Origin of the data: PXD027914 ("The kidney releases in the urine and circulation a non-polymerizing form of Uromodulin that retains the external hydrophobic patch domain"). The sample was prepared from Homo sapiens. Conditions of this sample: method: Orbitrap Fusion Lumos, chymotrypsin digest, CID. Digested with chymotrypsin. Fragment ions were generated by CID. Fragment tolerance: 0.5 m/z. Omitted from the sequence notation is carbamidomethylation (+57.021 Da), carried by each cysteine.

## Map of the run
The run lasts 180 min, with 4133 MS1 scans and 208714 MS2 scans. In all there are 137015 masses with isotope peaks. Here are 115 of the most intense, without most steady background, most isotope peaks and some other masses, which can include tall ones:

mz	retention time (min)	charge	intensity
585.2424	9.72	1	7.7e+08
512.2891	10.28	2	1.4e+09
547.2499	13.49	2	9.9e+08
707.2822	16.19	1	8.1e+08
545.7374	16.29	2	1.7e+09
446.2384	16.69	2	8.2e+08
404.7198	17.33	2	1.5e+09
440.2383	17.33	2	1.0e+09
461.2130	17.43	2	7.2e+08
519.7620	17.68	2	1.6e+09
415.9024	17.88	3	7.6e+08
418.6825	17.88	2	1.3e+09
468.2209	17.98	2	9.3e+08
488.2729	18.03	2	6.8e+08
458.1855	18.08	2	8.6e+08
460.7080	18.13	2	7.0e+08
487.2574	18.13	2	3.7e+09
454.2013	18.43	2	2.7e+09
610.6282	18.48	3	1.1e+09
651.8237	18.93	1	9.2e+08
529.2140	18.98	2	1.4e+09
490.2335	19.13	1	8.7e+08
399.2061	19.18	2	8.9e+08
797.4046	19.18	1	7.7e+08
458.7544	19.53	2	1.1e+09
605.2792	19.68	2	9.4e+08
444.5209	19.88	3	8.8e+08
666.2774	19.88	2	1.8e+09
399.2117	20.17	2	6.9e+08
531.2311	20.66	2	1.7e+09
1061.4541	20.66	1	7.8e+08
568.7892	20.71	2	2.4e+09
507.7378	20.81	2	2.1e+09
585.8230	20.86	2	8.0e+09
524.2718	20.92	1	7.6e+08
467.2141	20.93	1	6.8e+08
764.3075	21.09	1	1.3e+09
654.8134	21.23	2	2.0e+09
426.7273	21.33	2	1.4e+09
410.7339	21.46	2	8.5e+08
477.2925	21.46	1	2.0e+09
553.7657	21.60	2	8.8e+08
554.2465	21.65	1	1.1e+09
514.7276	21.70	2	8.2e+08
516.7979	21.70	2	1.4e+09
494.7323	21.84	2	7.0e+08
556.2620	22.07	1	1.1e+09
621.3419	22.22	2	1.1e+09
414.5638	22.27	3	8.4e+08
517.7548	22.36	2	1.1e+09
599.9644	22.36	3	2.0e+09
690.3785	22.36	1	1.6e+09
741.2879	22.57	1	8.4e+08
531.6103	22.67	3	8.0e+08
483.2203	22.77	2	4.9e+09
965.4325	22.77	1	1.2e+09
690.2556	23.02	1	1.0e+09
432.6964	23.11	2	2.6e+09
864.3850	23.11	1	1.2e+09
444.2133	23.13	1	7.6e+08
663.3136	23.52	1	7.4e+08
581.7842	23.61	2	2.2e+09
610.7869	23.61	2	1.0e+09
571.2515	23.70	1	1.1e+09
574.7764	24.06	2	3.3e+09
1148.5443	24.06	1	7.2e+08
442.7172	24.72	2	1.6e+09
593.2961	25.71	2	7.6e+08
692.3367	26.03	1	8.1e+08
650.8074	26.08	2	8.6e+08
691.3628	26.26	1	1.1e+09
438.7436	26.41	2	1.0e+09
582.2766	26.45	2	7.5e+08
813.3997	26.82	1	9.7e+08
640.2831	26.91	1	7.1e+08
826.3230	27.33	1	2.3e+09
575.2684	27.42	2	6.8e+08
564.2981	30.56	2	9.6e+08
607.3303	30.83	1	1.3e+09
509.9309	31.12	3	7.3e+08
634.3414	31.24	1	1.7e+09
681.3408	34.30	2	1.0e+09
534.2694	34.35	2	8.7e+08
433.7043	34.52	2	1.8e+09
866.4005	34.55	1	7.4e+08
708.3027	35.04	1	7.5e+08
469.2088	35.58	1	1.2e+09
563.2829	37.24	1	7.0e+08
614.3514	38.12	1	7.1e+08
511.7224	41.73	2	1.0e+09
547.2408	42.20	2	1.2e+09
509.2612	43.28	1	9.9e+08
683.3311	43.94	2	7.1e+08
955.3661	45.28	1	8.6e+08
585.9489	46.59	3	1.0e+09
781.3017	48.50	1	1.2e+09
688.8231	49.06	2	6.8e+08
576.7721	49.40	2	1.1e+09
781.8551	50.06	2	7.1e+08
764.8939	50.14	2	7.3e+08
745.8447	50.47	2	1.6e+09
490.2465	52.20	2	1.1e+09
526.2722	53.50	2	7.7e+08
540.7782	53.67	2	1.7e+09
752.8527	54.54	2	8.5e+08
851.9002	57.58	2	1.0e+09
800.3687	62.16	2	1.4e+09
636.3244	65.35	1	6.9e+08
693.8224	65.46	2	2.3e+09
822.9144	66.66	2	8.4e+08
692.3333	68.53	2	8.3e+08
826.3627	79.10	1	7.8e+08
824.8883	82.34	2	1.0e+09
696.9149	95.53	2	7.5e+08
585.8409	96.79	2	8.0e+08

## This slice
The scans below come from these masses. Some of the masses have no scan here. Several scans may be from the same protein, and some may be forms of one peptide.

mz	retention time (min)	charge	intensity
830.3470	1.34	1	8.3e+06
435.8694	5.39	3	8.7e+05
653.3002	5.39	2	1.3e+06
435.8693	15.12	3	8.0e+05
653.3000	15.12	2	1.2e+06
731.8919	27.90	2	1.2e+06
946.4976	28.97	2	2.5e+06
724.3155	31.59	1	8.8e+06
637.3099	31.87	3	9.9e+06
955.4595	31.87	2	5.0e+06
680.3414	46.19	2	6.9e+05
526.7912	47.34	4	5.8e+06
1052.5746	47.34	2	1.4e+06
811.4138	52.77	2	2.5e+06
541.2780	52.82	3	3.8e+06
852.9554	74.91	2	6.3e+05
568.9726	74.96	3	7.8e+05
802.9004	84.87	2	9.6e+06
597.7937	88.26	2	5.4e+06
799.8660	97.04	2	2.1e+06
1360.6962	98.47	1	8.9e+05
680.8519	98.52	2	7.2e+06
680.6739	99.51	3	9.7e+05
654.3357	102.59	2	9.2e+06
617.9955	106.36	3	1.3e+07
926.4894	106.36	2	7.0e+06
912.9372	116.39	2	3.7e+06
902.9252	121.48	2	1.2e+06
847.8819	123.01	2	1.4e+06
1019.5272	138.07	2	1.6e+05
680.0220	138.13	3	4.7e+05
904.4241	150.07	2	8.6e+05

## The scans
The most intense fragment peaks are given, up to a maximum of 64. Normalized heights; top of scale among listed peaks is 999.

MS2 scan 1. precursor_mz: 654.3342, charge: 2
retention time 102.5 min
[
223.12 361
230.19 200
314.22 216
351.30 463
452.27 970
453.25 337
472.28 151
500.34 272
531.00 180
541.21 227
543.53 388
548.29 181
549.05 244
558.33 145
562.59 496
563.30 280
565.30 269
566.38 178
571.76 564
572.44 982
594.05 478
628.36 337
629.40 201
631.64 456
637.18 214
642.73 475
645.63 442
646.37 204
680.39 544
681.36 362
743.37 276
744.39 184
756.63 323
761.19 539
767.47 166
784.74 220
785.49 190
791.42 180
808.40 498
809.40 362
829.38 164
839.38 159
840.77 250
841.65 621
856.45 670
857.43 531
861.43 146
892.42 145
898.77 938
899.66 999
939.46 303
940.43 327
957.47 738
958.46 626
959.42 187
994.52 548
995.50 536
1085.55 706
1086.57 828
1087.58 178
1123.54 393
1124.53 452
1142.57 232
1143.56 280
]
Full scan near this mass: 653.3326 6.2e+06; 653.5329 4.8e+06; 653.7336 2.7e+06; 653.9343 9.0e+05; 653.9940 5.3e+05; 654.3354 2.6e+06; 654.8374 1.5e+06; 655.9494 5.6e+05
Top hit: LAEWQN(deam)ITKGF
Confidence: 98%
From: Amino acid transporter heavy chain SLC3A2 (SLC3A2, P08195)
Assignments: y4 = 452.27, b8 = 957.47, b9 = 1085.55, b7 = 856.45, y8 = 994.52, y6 = 680.39, y7 = 808.40, y9²⁺ = 562.59, y3 = 351.30, prec-H2O²⁺ = 645.63, y9 = 1123.54, y2 = 223.12, y4 isotope = 453.25, b5 = 628.36, b8-H2O = 939.46, b6 = 743.37, b4 = 500.34, y5 = 565.30, b10 = 1142.57, b3 = 314.22, y5-NH3 = 548.29, y7-NH3 = 791.42, b7-NH3 = 839.38, a4 = 472.28

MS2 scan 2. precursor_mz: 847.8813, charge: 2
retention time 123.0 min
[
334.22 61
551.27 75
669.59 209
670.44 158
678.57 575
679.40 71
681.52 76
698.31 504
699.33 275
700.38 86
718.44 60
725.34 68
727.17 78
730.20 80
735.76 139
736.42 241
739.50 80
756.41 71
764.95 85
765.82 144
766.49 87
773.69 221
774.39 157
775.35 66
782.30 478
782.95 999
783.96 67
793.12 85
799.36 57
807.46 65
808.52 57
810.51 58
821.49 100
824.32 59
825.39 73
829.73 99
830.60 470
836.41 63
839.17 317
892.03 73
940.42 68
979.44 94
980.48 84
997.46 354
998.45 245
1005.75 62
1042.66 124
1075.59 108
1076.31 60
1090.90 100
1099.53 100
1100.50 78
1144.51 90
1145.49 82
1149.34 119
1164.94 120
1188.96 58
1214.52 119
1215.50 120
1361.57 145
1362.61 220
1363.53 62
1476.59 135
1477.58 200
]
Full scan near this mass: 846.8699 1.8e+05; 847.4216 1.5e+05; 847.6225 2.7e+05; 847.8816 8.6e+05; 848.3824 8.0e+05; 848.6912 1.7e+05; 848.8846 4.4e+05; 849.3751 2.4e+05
Top hit: (pyro)-QIDPNFGSKEDFDSL
Confidence: 99%
From: Amino acid transporter heavy chain SLC3A2 (SLC3A2, P08195)
Assignments: y12²⁺ = 678.57, b6 = 698.31, b14²⁺ = 782.30, y9 = 997.46, prec-H2O²⁺ = 839.17, b6 isotope = 699.33, y9 isotope = 998.45, b12 = 1361.57, y13²⁺ = 735.76, b13 = 1476.59, b11 = 1214.52, b10 = 1099.53, y9-H2O = 979.44, y10 = 1144.51, y10 isotope = 1145.49, b10 isotope = 1100.50, b5 = 551.27, b8-NH3 = 825.39, y6 = 725.34, y8 = 940.42, y7-NH3 = 836.41, y3 = 334.22, b8-H2O = 824.32

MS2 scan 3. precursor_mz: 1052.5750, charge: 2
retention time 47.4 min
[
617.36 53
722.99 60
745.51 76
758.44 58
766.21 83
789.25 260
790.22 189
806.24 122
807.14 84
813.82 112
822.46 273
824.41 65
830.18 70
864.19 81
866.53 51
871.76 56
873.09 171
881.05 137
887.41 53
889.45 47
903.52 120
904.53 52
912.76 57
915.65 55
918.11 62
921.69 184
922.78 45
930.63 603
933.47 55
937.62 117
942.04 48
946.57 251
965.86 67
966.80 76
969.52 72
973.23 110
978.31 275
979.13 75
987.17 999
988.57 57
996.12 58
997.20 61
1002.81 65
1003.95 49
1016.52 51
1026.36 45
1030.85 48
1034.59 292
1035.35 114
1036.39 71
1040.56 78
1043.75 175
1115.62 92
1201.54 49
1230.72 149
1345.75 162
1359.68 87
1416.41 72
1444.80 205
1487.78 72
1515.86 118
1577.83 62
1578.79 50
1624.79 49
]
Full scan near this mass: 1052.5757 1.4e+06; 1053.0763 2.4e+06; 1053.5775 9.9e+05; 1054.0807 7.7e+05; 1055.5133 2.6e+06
Top hit: VLGPIHKNQKDDVAQTDLL
Confidence: 99%
From: Amino acid transporter heavy chain SLC3A2 (SLC3A2, P08195)
Assignments: b18²⁺ = 987.17, b17²⁺ = 930.63, b15²⁺ = 822.46, y17²⁺ = 946.57, b13 = 1444.80, prec-H2O²⁺ = 1043.75, b16²⁺ = 873.09, b12 = 1345.75, b11 = 1230.72, b14 = 1515.86, y17-H2O²⁺ = 937.62, b10 = 1115.62, y12 = 1359.68, b7 = 745.51, y13 = 1487.78, b9-H2O = 969.52, y16²⁺ = 918.11, b6 = 617.36, y14 = 1624.79

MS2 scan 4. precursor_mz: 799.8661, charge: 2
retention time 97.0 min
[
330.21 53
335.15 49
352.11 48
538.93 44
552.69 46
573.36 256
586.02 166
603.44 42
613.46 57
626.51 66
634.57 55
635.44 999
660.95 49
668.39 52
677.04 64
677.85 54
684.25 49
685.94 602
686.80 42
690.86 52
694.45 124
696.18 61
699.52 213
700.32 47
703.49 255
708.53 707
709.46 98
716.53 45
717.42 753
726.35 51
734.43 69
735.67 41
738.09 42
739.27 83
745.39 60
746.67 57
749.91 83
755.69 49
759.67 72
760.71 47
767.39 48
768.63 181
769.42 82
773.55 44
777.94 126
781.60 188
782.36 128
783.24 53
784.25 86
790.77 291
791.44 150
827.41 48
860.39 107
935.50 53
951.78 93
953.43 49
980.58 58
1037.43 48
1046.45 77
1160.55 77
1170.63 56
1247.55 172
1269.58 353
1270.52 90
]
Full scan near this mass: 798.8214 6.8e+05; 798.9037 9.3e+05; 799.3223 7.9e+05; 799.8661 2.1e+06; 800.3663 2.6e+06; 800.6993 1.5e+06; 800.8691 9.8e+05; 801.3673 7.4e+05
Top hit: DLTPNYRGENSWF
Confidence: 99%
From: Amino acid transporter heavy chain SLC3A2 (SLC3A2, P08195)
Assignments: y10²⁺ = 635.44, b12²⁺ = 717.42, b12-H2O²⁺ = 708.53, y11²⁺ = 685.94, y10 = 1269.58, prec-H2O²⁺ = 790.77, b11 = 1247.55, b7 = 860.39, y10 isotope = 1270.52, y6 = 739.27, b10 = 1160.55, b9 = 1046.45, b3 = 330.21, y2 = 352.11

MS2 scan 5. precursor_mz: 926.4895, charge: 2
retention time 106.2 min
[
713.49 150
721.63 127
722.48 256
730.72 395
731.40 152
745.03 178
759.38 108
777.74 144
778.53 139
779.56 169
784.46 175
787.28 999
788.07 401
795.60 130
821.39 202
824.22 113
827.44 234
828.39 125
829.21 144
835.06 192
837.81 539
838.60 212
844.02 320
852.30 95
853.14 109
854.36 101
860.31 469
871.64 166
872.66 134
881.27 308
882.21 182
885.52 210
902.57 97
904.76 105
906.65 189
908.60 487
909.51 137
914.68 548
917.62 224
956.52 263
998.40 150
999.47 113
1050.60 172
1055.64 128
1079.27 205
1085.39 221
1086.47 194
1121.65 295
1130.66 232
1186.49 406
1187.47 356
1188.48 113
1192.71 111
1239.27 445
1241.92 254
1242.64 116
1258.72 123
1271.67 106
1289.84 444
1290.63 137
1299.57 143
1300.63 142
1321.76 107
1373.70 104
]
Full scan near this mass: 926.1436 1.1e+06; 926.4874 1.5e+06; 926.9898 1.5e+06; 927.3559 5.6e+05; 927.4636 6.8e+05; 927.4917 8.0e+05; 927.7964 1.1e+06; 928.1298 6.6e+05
Top hit: STQVDTVATKVKDALEF
Confidence: 99%
From: Amino acid transporter heavy chain SLC3A2 (SLC3A2, P08195)
Assignments: b16²⁺ = 844.02, y10 = 1121.65, y6 = 722.48, b11 = 1130.66, prec-H2O²⁺ = 917.62, b9-H2O = 885.52, y7 = 821.39, b8-H2O = 784.46, y9 = 1050.60, b7 = 731.40, b7-H2O = 713.49, b12 = 1258.72, y12 = 1321.76, b13 = 1373.70

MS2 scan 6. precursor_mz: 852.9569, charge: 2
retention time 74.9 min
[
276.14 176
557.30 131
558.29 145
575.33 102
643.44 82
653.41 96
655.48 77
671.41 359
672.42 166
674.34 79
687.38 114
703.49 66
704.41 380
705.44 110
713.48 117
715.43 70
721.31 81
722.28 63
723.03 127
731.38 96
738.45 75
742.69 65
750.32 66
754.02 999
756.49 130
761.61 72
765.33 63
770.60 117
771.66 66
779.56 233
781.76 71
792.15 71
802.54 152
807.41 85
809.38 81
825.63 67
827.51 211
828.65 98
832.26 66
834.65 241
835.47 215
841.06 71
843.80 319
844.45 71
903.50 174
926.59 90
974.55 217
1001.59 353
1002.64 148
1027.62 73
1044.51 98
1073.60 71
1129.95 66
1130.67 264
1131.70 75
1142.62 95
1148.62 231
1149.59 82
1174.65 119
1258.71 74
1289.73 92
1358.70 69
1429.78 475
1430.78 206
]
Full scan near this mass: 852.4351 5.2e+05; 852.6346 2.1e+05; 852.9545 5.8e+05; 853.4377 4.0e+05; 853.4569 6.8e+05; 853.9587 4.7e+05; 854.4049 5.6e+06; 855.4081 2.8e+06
Compared with scan 5, this peptide measures about 147.07 Da lighter. The peaks in common include that scan's b7, b11 and b12. Shifted by that mass: that scan's y6 to 575.33 (y5 here), y7 to 674.34 (y6 here), y10 to 974.55 (y9 here), y12 to 1174.65 (y11 here).
Top hit: STQVDTVATKVKDALE
Confidence: 99%
From: Amino acid transporter heavy chain SLC3A2 (SLC3A2, P08195)
Assignments: prec-H2O²⁺ = 843.80, b11 = 1130.67, b15²⁺ = 779.56, y9 = 974.55, b9 or y8 = 903.50, y7 or b8 = 802.54, y5-NH3 = 558.29, b14²⁺ = 723.03, y11 = 1174.65, b7-H2O = 713.48, b13²⁺ = 687.38, y5 = 575.33, b7 = 731.38, y12 = 1289.73, y6 = 674.34, b11 isotope = 1131.70, b12 = 1258.71, y10 = 1073.60, a7 = 703.49

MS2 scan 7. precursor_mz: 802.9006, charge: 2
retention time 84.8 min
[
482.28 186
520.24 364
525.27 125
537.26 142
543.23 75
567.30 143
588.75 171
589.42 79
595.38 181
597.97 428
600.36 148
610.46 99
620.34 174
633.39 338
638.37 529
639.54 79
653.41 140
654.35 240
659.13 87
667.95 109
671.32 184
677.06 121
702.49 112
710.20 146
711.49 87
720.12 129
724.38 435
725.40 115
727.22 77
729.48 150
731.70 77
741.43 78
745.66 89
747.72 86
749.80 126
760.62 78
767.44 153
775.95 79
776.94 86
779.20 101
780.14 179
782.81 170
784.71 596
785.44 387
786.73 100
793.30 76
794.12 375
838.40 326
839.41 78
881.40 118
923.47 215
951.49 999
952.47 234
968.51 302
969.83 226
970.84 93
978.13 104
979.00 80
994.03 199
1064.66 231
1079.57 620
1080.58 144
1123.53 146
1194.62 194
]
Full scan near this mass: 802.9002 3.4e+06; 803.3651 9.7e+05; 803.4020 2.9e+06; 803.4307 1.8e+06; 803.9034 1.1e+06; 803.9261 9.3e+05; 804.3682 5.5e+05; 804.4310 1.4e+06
Top hit: (pyro)-QVRDIENLKDASSF
Confidence: 99%
From: Amino acid transporter heavy chain SLC3A2 (SLC3A2, P08195)
Assignments: b8 = 951.49, b9 = 1079.57, b6 = 724.38, b10²⁺ = 597.97, prec-H2O²⁺ = 794.12, b11²⁺ = 633.39, b7 = 838.40, y6 = 654.35, b8 isotope = 952.47, a8 = 923.47, b10 = 1194.62, b4 = 482.28, b5 = 595.38, y7 = 767.44, y10 = 1123.53, b9 isotope = 1080.58, a5 = 567.30, y8 = 881.40, b6 isotope = 725.40, b7 isotope = 839.41

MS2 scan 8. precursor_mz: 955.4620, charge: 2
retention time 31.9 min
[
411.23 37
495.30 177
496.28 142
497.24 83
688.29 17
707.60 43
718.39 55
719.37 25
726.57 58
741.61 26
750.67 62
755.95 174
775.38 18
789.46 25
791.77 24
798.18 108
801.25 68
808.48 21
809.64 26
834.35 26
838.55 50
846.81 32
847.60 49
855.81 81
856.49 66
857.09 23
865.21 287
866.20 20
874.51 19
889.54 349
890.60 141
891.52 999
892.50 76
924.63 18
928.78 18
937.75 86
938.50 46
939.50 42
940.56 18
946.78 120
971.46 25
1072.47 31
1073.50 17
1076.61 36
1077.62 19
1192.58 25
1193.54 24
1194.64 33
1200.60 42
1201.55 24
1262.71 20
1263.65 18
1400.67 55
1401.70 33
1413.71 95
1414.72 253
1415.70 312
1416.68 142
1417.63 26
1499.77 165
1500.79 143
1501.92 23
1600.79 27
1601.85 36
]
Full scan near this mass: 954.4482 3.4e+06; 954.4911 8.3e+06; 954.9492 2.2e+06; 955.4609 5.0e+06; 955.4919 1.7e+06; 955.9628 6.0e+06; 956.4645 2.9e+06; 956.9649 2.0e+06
Top hit: LSDSGSTGEHTKSLVTQY
Confidence: 99%
From: Amino acid transporter heavy chain SLC3A2 (SLC3A2, P08195)
Assignments: b17²⁺ = 865.21, b15 = 1499.77, b15 isotope = 1500.79, prec-H2O²⁺ = 946.78, y15²⁺ = 798.18, y16²⁺ or b17-H2O²⁺ = 855.81, b14 = 1400.67, y7 = 838.55, b12 = 1200.60, y3 = 411.23, y9 = 1076.61, b14 isotope = 1401.70, b11 = 1072.47, b16 = 1600.79, b9 = 834.35, b10 = 971.46, b12 isotope = 1201.55, y11 = 1262.71, y9 isotope = 1077.62, y11 isotope = 1263.65, b11 isotope = 1073.50

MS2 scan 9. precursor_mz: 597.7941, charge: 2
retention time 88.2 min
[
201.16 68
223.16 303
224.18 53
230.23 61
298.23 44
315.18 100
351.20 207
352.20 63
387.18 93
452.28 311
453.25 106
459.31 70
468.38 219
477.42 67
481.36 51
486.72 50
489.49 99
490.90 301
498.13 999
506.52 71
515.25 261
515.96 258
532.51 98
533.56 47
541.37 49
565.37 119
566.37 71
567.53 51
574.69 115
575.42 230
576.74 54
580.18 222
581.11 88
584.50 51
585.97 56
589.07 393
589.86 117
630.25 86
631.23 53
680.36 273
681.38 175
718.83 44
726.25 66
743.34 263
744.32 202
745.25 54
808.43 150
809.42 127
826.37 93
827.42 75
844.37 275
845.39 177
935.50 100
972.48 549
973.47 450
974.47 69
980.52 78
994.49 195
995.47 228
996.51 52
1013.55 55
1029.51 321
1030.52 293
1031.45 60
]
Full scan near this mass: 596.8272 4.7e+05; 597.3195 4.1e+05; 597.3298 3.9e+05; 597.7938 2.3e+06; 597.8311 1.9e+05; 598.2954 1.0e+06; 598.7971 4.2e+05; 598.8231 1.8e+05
Relative to scan 1, this peptide measures about 113.08 Da lighter. The peaks in common include that scan's y2, y3, y4, y5, y6, y7 and y8. Shifted by that mass: that scan's b3 to 201.16 (b2 here), b4 to 387.18 (b3 here), b5 to 515.25 (b4 here), b6 to 630.25 (b5 here), b7 to 743.34 (b6 here).
Top hit: AEWQN(deam)ITKGF
Confidence: 95%
From: Amino acid transporter heavy chain SLC3A2 (SLC3A2, P08195)
Assignments: b4-NH3 or y8²⁺ = 498.13, b8 = 972.48, prec-H2O²⁺ = 589.07, b9 = 1029.51, y4 = 452.28, y2 = 223.16, b7 = 844.37, y6 = 680.36, b6 = 743.34, b4 = 515.25, y3 = 351.20, y8 = 994.49, b7 isotope = 845.39, y7 = 808.43, y5 = 565.37, y4 isotope = 453.25, b7-H2O = 826.37, b3 = 387.18, b5 = 630.25, b2 = 201.16, b6-NH3 = 726.25, y3 isotope = 352.20

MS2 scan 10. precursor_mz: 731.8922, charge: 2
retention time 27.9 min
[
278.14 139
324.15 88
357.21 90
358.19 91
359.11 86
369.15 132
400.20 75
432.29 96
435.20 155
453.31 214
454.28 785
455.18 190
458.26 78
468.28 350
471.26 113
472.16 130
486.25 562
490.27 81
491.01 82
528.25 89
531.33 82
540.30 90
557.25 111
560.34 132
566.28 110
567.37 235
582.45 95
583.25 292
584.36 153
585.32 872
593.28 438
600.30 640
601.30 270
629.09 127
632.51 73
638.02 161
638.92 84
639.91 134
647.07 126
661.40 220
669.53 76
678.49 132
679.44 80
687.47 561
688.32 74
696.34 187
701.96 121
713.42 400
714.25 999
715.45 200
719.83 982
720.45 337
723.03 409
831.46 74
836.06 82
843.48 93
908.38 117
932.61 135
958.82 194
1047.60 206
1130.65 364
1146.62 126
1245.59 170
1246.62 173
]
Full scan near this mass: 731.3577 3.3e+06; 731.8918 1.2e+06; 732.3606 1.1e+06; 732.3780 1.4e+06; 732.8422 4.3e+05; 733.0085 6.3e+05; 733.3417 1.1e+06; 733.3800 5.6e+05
Against scan 6, the neutral mass is about 242.13 Da lighter. Recurring here: scan 6's b11 and b13²⁺. Moved by the same mass: that scan's y6 to 432.29 (y4 here), y10 to 831.46 (y8 here), y11 to 932.61 (y9 here), y12 to 1047.60 (y10 here).
Top hit: STQVDTVATKVKDA
Confidence: 99%
From: Amino acid transporter heavy chain SLC3A2 (SLC3A2, P08195)
Assignments: b13²⁺ = 687.47, prec-H2O²⁺ = 723.03, b7-H2O = 713.42, b11 = 1130.65, y6 = 661.40, y10 = 1047.60, y12²⁺ = 638.02, y9 = 932.61, y5 = 560.34, y11 = 1146.62, y4 = 432.29, b5 = 531.33, y8 = 831.46, b6 = 632.51

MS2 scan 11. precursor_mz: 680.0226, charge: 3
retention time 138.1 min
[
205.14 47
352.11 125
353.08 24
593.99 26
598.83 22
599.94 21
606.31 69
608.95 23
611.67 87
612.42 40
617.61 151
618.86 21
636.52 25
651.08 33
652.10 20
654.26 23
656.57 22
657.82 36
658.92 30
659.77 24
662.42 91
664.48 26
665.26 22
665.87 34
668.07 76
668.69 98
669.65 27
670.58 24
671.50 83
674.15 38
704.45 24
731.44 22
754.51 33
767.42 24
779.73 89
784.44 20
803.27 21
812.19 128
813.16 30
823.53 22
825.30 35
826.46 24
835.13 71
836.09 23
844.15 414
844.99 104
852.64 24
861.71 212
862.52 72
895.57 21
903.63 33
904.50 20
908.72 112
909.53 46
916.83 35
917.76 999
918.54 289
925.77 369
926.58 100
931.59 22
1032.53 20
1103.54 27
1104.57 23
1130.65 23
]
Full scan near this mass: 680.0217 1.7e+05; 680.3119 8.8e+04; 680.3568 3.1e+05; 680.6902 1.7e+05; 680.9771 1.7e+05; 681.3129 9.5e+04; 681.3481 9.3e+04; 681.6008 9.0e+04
Compared with scan 5, this peptide measures about 186.08 Da heavier. Recurring here: that scan's b7, b11 and b16²⁺.
Top hit: STQVDTVATKVKDALEFW
Confidence: 99%
From: Amino acid transporter heavy chain SLC3A2 (SLC3A2, P08195)
Assignments: b17²⁺ = 917.76, b16²⁺ = 844.15, y16²⁺ = 925.77, y15²⁺ = 861.71, y16³⁺ = 617.61, y14²⁺ = 812.19, y2 = 352.11, b17-H2O²⁺ or y7 = 908.72, b15²⁺ = 779.73, y1 = 205.14, b9 = 903.63, y13²⁺ = 754.51, y2 isotope = 353.08, b11 = 1130.65, b7 = 731.44, y10²⁺ = 618.86, b8-H2O = 784.44, b9 isotope = 904.50

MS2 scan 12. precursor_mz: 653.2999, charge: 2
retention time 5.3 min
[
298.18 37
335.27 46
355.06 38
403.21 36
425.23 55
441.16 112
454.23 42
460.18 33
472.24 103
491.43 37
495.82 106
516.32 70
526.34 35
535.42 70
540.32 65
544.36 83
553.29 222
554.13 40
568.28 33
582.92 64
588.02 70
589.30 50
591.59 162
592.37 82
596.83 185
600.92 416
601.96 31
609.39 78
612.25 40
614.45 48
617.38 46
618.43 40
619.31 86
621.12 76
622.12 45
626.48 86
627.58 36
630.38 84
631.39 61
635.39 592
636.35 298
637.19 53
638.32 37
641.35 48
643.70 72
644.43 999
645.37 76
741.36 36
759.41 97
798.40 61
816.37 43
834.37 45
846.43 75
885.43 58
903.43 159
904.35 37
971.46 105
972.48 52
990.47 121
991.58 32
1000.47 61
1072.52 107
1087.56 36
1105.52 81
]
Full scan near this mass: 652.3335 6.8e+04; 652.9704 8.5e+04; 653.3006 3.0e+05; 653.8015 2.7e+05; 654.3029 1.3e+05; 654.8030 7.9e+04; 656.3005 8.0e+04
Compared with scan 8, the neutral mass is about 604.32 Da lighter. Shared peaks include scan 8's b9, b10 and b11. Moved by the same mass, divided by the ion's charge: scan 8's y9 to 472.24 (y4 here), y15²⁺ to 495.82 (y10²⁺ here).
Top hit: LSDSGSTGEHTKS
Confidence: 99%
From: Amino acid transporter heavy chain SLC3A2 (SLC3A2, P08195)
Assignments: prec-H2O²⁺ = 644.43, b12²⁺ = 600.92, y11²⁺ = 553.29, y12²⁺ = 596.83, y9 = 903.43, y10 = 990.47, b11 = 1072.52, y10²⁺ = 495.82, b10 = 971.46, y4 = 472.24, y7 = 759.41, b7-H2O = 630.38, y11-H2O²⁺ = 544.36, y11 = 1105.52, y8 = 846.43, y9-H2O = 885.43, y6-NH3 = 641.35, y3 = 335.27, b9 = 834.37, b9-H2O = 816.37, y4-H2O = 454.23, b3-H2O = 298.18, y9 isotope = 904.35, b4 = 403.21, y7-H2O = 741.36, y11-H2O = 1087.56, b5 = 460.18, y10 isotope = 991.58

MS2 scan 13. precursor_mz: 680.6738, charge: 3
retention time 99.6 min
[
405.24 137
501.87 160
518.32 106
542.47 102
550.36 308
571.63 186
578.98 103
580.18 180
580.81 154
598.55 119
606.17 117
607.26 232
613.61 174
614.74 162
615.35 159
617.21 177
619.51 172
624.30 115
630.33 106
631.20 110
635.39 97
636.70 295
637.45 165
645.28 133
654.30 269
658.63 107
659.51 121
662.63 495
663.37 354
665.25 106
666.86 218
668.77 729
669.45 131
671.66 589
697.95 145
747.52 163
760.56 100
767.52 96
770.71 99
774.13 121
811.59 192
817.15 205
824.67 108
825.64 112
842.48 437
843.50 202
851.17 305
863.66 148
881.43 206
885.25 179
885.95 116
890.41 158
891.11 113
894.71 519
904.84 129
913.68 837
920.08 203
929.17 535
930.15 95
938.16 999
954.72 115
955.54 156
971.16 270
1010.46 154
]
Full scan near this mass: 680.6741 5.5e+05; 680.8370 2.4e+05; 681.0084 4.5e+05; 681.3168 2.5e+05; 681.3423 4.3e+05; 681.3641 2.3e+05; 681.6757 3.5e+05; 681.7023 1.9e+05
Compared with scan 7, this peptide measures about 435.21 Da heavier. Recurring here: scan 7's y6, y7 and y8. Shifted by that mass, divided by the ion's charge: scan 7's b11²⁺ to 851.17 (b15²⁺ here).
Top hit: VDGFQVRDIENLKDASSF
Confidence: 99%
From: Amino acid transporter heavy chain SLC3A2 (SLC3A2, P08195)
Assignments: b17²⁺ = 938.16, y16²⁺ = 913.68, b17-H2O²⁺ = 929.17, b16²⁺ = 894.71, b15²⁺ = 851.17, y17²⁺ = 971.16, y6 = 654.30, y8 = 881.43, y14²⁺ = 811.59, y13²⁺ = 747.52, y9 = 1010.46, y12²⁺ = 697.95, y7 = 767.52

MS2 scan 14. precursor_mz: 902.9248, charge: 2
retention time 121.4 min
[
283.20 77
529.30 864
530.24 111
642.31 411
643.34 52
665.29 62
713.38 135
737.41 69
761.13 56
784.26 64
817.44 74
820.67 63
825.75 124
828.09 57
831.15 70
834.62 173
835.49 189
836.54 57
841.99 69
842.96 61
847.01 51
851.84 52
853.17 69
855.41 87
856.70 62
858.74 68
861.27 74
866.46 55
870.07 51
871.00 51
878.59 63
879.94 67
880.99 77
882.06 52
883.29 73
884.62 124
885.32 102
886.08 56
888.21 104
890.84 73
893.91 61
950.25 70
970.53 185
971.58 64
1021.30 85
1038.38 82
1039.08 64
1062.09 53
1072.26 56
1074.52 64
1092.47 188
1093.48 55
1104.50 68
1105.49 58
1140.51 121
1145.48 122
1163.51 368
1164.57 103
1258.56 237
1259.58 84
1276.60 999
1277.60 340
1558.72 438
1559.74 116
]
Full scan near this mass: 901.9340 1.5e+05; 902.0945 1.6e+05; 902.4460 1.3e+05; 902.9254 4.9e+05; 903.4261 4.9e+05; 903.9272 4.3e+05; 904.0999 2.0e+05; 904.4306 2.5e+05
Top hit: SYGDEIGLDAAALPGQPM
Confidence: 90%
From: Amino acid transporter heavy chain SLC3A2 (SLC3A2, P08195)
Assignments: b13 = 1276.60, y5 = 529.30, b16 = 1558.72, y6 = 642.31, b12 = 1163.51, b13 isotope = 1277.60, b13-H2O = 1258.56, b8 = 835.49, b11 = 1092.47, y10 = 970.53, y7 = 713.38, b12-H2O = 1145.48, y12 = 1140.51, b16 isotope = 1559.74, y5 isotope = 530.24, b12 isotope = 1164.57, y9 = 855.41, b10 = 1021.30, b13-H2O isotope = 1259.58, b8-H2O = 817.44, b9 = 950.25, b11-H2O = 1074.52, y10 isotope = 971.58, y8 = 784.26, b6 = 665.29, prec-H2O²⁺ = 893.91, b8 isotope = 836.54, b11 isotope = 1093.48, y6 isotope = 643.34

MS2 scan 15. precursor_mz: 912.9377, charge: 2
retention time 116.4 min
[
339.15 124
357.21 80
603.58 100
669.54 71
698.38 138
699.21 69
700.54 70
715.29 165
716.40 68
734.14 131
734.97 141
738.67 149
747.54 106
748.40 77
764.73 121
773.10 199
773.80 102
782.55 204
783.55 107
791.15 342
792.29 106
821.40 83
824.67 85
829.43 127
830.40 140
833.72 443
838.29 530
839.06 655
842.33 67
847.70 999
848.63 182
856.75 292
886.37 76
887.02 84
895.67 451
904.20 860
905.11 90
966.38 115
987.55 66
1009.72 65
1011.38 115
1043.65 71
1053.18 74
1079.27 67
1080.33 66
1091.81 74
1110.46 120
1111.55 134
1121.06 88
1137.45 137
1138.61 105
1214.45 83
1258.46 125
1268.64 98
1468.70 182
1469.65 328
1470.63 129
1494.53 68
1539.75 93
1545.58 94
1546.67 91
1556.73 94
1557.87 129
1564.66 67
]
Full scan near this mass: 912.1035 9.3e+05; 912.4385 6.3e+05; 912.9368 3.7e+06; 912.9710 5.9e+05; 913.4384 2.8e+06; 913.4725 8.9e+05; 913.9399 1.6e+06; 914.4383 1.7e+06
Top hit: QIDPNFGSKEDFDSLL
Confidence: 99%
From: Amino acid transporter heavy chain SLC3A2 (SLC3A2, P08195)
Assignments: b15²⁺ = 847.70, prec-H2O²⁺ = 904.20, y7 = 838.29, b14²⁺ = 791.15, y13 = 1468.70, b6 = 715.29, y13²⁺ = 734.97, b6-NH3 = 698.38, b3-H2O = 339.15, y10 = 1110.46, y8 = 966.38, b13²⁺ = 747.54, b11-NH3 = 1214.45, b3 = 357.21, b6-NH3 isotope = 699.21, b6 isotope = 716.40, b8-NH3 = 842.33, b9 = 987.55

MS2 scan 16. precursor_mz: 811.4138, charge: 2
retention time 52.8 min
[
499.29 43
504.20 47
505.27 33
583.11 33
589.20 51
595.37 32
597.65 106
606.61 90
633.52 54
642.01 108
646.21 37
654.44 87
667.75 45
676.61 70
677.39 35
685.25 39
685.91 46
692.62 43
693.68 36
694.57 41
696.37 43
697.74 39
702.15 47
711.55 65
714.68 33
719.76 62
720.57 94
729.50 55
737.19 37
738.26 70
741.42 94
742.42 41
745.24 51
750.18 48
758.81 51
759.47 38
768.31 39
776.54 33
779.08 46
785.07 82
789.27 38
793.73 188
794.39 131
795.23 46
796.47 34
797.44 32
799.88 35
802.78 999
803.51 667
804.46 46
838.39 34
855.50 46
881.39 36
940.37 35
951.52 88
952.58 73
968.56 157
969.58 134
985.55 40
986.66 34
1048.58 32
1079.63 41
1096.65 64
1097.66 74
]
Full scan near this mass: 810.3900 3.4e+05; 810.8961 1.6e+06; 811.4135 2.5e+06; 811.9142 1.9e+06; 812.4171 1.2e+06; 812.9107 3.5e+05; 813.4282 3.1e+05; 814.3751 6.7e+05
Relative to scan 7, this peptide measures about 17.03 Da heavier. The peaks in common include scan 7's y6 and y8. Shifted by that mass: that scan's b4 to 499.29, b6 to 741.42, b7 to 855.50, b8 to 968.56, b9 to 1096.65.
Top hit: QVRDIENLKDASSF
Confidence: 99%
From: Amino acid transporter heavy chain SLC3A2 (SLC3A2, P08195)
Assignments: prec-H2O²⁺ = 802.78, b8 = 968.56, b11²⁺ = 642.01, b6 = 741.42, b10²⁺ = 606.61, b8-NH3 = 951.52, y6 = 654.44, b9 = 1096.65, b7 = 855.50, b4 = 499.29, b6 isotope = 742.42, b9-NH3 = 1079.63, y8 = 881.39, b5-NH3 = 595.37

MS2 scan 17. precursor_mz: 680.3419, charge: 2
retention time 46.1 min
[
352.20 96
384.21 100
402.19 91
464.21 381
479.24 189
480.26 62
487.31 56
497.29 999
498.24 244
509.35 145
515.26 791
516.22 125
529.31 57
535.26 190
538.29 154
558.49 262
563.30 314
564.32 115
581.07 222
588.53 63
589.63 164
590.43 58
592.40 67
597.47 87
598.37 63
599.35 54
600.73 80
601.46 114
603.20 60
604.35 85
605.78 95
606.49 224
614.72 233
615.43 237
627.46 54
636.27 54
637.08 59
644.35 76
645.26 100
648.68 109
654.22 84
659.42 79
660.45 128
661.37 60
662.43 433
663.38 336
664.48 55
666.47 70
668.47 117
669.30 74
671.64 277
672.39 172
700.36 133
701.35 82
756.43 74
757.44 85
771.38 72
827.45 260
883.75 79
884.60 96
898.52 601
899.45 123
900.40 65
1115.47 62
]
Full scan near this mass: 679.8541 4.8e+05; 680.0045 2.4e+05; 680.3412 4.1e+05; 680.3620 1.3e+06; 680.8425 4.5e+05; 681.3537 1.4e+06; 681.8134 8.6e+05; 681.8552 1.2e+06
Relative to scan 3, the neutral mass is about 744.47 Da lighter. Moved by the same mass, divided by the ion's charge: that scan's b12 to 601.46 (b5 here), b13 to 700.36 (b6 here), b14 to 771.38 (b7 here), b17²⁺ to 558.49 (b10²⁺ here).
Top hit: NQKDDVAQTDLL
Confidence: 90%
From: Amino acid transporter heavy chain SLC3A2 (SLC3A2, P08195)
Assignments: prec-H2O²⁺ = 671.64, b10²⁺ = 558.49, b6 = 700.36, y6 = 660.45, b5 = 601.46, b7 = 771.38, b10 = 1115.47, y6 isotope = 661.37

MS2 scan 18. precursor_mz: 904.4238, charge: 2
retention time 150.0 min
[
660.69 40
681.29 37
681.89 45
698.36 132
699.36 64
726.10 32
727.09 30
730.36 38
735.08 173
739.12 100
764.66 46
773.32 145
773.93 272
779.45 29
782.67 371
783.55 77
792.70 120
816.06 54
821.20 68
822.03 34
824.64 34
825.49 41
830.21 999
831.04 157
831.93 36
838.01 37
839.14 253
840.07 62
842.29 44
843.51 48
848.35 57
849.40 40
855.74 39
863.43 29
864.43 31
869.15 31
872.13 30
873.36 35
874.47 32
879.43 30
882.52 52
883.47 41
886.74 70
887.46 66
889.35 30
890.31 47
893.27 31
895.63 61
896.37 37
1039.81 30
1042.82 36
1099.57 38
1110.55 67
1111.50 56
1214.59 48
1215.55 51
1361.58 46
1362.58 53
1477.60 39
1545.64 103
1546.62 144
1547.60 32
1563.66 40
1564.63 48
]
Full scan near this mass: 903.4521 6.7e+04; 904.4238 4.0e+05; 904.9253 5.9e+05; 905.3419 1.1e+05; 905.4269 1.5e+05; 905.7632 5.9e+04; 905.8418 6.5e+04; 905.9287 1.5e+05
Relative to scan 15, this peptide measures about 17.03 Da lighter. Shared peaks include that scan's y10 and y13²⁺. Shifted by that mass, divided by the ion's charge: that scan's b6 to 698.36, b13²⁺ to 739.12, b14²⁺ to 782.67, b15²⁺ to 839.14.
Top hit: (pyro)-QIDPNFGSKEDFDSLL
Confidence: 99%
From: Amino acid transporter heavy chain SLC3A2 (SLC3A2, P08195)
Assignments: b15-H2O²⁺ = 830.21, b14²⁺ = 782.67, b15²⁺ = 839.14, y13²⁺ = 735.08, b14-H2O²⁺ = 773.32, b14-NH3 = 1546.62, b6 = 698.36, y14²⁺ = 792.70, b14-H2O = 1545.64, b13²⁺ = 739.12, y10 = 1110.55, b6 isotope = 699.36, y10 isotope = 1111.50, b14 isotope = 1564.63, b11 = 1214.59, b12 = 1361.58, b8 = 842.29, b8-NH3 = 825.49, b14 = 1563.66, b10 = 1099.57, b6-NH3 = 681.29, b14-NH3 isotope = 1547.60

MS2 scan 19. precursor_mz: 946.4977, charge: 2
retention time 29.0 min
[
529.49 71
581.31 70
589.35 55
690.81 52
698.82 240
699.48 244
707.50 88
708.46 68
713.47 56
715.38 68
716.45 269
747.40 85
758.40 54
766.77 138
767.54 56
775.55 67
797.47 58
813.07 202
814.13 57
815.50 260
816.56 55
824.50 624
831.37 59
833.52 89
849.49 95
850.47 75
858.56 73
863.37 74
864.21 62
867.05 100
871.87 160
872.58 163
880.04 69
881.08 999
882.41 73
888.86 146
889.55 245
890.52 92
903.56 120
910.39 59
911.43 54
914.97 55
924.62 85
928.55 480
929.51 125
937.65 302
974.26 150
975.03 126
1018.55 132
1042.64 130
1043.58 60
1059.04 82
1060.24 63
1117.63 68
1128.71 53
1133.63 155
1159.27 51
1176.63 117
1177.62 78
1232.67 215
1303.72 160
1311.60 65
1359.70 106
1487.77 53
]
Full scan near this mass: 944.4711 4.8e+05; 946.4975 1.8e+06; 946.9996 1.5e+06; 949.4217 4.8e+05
Compared with scan 3, this peptide measures about 212.15 Da lighter. Recurring here: scan 3's y12 and y13. Moved by the same mass: scan 3's b10 to 903.56 (b8 here), b11 to 1018.55 (b9 here), b12 to 1133.63 (b10 here), b13 to 1232.67 (b11 here), b14 to 1303.72 (b12 here).
Top hit: GPIHKNQKDDVAQTDLL
Confidence: 99%
From: Amino acid transporter heavy chain SLC3A2 (SLC3A2, P08195)
Assignments: b16²⁺ = 881.08, b15²⁺ = 824.50, prec-H2O²⁺ = 937.65, b13²⁺ = 716.45, b11 = 1232.67, y14²⁺ = 813.07, b12 = 1303.72, b10 = 1133.63, b9 = 1018.55, b8 = 903.56, y12 = 1359.70, a7 = 747.40, y10 = 1117.63, b7 = 775.55, y5 = 589.35, b7-NH3 = 758.40, y13 = 1487.77

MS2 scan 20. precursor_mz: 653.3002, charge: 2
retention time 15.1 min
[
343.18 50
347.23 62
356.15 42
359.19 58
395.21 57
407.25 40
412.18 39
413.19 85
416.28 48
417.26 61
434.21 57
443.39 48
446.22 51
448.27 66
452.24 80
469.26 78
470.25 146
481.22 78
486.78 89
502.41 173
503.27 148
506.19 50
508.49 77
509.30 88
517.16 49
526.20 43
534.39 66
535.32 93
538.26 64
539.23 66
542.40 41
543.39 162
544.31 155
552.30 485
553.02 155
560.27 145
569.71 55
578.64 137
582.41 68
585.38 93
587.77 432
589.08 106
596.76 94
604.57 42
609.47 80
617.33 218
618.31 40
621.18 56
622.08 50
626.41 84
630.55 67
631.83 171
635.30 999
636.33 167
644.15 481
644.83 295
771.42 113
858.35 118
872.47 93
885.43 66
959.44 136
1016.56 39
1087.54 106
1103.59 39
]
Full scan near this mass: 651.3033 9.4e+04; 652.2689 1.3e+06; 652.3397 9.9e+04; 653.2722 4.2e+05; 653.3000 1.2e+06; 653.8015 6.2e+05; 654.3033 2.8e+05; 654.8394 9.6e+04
Top hit: SDSGSTGEHTKSL
Confidence: 99%
From: Amino acid transporter heavy chain SLC3A2 (SLC3A2, P08195)
Assignments: y11²⁺ = 552.30, prec-H2O²⁺ = 644.15, b12²⁺ = 587.77, b10 or y9 = 959.44, b9 = 858.35, y7 = 771.42, b11 = 1087.54, b6 = 535.32, y5 = 585.38, y8 = 872.47, y4 = 448.27, b5 = 434.21, b6-H2O = 517.16, b5-H2O = 416.28, y11 = 1103.59, y10 = 1016.56

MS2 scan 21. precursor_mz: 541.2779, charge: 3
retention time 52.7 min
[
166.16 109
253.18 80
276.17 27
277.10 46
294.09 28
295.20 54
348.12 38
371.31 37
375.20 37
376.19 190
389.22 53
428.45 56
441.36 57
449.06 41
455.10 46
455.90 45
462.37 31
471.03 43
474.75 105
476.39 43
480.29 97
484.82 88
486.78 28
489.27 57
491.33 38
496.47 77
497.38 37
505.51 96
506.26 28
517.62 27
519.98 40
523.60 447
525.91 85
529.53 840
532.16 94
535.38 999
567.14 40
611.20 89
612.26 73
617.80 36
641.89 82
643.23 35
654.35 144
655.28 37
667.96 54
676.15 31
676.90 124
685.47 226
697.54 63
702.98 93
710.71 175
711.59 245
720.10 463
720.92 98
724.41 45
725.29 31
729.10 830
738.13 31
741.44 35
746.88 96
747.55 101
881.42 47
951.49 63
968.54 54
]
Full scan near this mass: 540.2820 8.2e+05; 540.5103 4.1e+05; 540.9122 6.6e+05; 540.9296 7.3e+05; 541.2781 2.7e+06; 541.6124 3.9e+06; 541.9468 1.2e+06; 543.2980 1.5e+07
The same neutral mass as scan 16, in a different charge state and at about the same time. Recurring here: that scan's b6, b8, b11²⁺, y6 and y8.
Top hit: QVRDIENLKDASSF
Confidence: 99%
From: Amino acid transporter heavy chain SLC3A2 (SLC3A2, P08195)
Assignments: prec-H2O³⁺ = 535.38, b13²⁺ = 729.10, b13-H2O²⁺ = 720.10, b12²⁺ = 685.47, y6 = 654.35, y1 = 166.16, y13²⁺ = 747.55, b8²⁺ = 484.82, b11²⁺ = 641.89, y2 = 253.18, y8²⁺ = 441.36, b8 = 968.54, y8 = 881.42, b6-NH3 = 724.41, y6 isotope = 655.28, b6 = 741.44

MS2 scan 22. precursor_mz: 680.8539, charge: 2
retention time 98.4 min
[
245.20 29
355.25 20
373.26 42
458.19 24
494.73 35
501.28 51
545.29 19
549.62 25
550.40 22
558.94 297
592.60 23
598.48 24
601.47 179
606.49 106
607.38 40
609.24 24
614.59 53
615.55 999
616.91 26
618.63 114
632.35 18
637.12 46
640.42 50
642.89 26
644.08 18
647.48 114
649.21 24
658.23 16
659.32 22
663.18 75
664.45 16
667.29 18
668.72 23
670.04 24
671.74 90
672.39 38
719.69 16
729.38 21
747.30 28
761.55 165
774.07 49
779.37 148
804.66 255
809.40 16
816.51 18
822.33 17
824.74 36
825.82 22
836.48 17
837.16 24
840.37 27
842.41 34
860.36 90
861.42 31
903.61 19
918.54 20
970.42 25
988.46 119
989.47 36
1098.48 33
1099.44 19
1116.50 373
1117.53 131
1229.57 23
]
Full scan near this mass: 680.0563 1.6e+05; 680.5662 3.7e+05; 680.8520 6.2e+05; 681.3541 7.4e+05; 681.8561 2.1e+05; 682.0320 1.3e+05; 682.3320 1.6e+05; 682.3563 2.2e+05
Top hit: IAGTN(deam)SSDLQQIL
Confidence: 90%
From: Amino acid transporter heavy chain SLC3A2 (SLC3A2, P08195)
Assignments: b11 = 1116.50, b11 isotope = 1117.53, b10 = 988.46, b9 = 860.36, prec-H2O²⁺ = 671.74, y4 = 501.28, y3 = 373.26, b10 isotope = 989.47, b9-H2O = 842.41, b11-H2O = 1098.48, b9 isotope = 861.42, y2 = 245.20, b8 = 747.30, b10-H2O = 970.42, b5 = 458.19, y3-H2O = 355.25, b6 = 545.29, b7 = 632.35

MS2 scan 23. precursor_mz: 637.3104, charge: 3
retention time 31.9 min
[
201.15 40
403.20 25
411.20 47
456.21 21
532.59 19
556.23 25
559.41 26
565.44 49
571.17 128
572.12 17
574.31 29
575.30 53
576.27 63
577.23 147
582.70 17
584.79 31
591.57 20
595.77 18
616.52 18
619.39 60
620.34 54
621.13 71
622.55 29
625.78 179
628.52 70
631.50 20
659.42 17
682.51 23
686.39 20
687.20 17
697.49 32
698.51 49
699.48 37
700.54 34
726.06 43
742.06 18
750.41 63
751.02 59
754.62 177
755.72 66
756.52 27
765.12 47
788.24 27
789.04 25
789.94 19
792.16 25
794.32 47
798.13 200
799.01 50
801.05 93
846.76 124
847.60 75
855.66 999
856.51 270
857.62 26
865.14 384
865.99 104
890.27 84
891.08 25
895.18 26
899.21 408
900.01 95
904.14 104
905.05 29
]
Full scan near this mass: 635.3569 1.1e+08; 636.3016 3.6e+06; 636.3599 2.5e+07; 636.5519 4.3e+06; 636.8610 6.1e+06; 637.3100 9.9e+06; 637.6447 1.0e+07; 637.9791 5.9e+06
The same neutral mass as scan 8, in a different charge state and at about the same time. Shared peaks include that scan's b17²⁺, y3 and y15²⁺.
Top hit: LSDSGSTGEHTKSLVTQY
Confidence: 99%
From: Amino acid transporter heavy chain SLC3A2 (SLC3A2, P08195)
Assignments: y16²⁺ = 855.66, y17²⁺ = 899.21, b17²⁺ = 865.14, y15²⁺ = 798.13, y14²⁺ = 754.62, b17³⁺ = 577.23, y16-H2O²⁺ or y16-NH3²⁺ = 846.76, b16²⁺ = 801.05, y17-H2O²⁺ or y17-NH3²⁺ = 890.27, b15²⁺ = 750.41, y3 = 411.20, y13²⁺ = 726.06, b2 = 201.15, b4 = 403.20, y12²⁺ = 682.51

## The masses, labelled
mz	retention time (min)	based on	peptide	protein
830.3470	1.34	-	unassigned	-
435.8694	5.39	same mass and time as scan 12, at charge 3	LSDSGSTGEHTKS	SLC3A2
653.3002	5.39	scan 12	LSDSGSTGEHTKS	SLC3A2
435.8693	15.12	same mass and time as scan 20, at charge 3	SDSGSTGEHTKSL	SLC3A2
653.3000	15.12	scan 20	SDSGSTGEHTKSL	SLC3A2
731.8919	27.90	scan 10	STQVDTVATKVKDA	SLC3A2
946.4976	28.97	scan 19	GPIHKNQKDDVAQTDLL	SLC3A2
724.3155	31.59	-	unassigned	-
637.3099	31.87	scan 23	LSDSGSTGEHTKSLVTQY	SLC3A2
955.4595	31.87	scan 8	LSDSGSTGEHTKSLVTQY	SLC3A2
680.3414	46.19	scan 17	NQKDDVAQTDLL	SLC3A2
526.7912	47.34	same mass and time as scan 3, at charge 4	VLGPIHKNQKDDVAQTDLL	SLC3A2
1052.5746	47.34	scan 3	VLGPIHKNQKDDVAQTDLL	SLC3A2
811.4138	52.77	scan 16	QVRDIENLKDASSF	SLC3A2
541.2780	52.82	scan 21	QVRDIENLKDASSF	SLC3A2
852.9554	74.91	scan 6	STQVDTVATKVKDALE	SLC3A2
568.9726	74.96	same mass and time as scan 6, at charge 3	STQVDTVATKVKDALE	SLC3A2
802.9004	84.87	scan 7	(pyro)-QVRDIENLKDASSF	SLC3A2
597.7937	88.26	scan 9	AEWQN(deam)ITKGF	SLC3A2
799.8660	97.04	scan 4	DLTPNYRGENSWF	SLC3A2
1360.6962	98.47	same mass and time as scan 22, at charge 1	IAGTN(deam)SSDLQQIL	SLC3A2
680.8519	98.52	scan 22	IAGTN(deam)SSDLQQIL	SLC3A2
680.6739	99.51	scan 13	VDGFQVRDIENLKDASSF	SLC3A2
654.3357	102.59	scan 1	LAEWQN(deam)ITKGF	SLC3A2
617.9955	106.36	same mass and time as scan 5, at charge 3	STQVDTVATKVKDALEF	SLC3A2
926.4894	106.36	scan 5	STQVDTVATKVKDALEF	SLC3A2
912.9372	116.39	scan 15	QIDPNFGSKEDFDSLL	SLC3A2
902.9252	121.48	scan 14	SYGDEIGLDAAALPGQPM	SLC3A2
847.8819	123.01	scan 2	(pyro)-QIDPNFGSKEDFDSL	SLC3A2
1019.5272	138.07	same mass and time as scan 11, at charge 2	STQVDTVATKVKDALEFW	SLC3A2
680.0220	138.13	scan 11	STQVDTVATKVKDALEFW	SLC3A2
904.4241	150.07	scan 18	(pyro)-QIDPNFGSKEDFDSLL	SLC3A2

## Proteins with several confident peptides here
- Scans 1, 2, 3, 4, 5, 6, 7, 8, 9, 10, 11, 12, 13, 14, 15, 16, 17, 18, 19, 20, 21, 22 and 23: 19 peptides of Amino acid transporter heavy chain SLC3A2 (SLC3A2, P08195). These scans cover residues 260-294, 307-337, 342-370, 377-389, 405-422 and 467-484 of its 630 residues.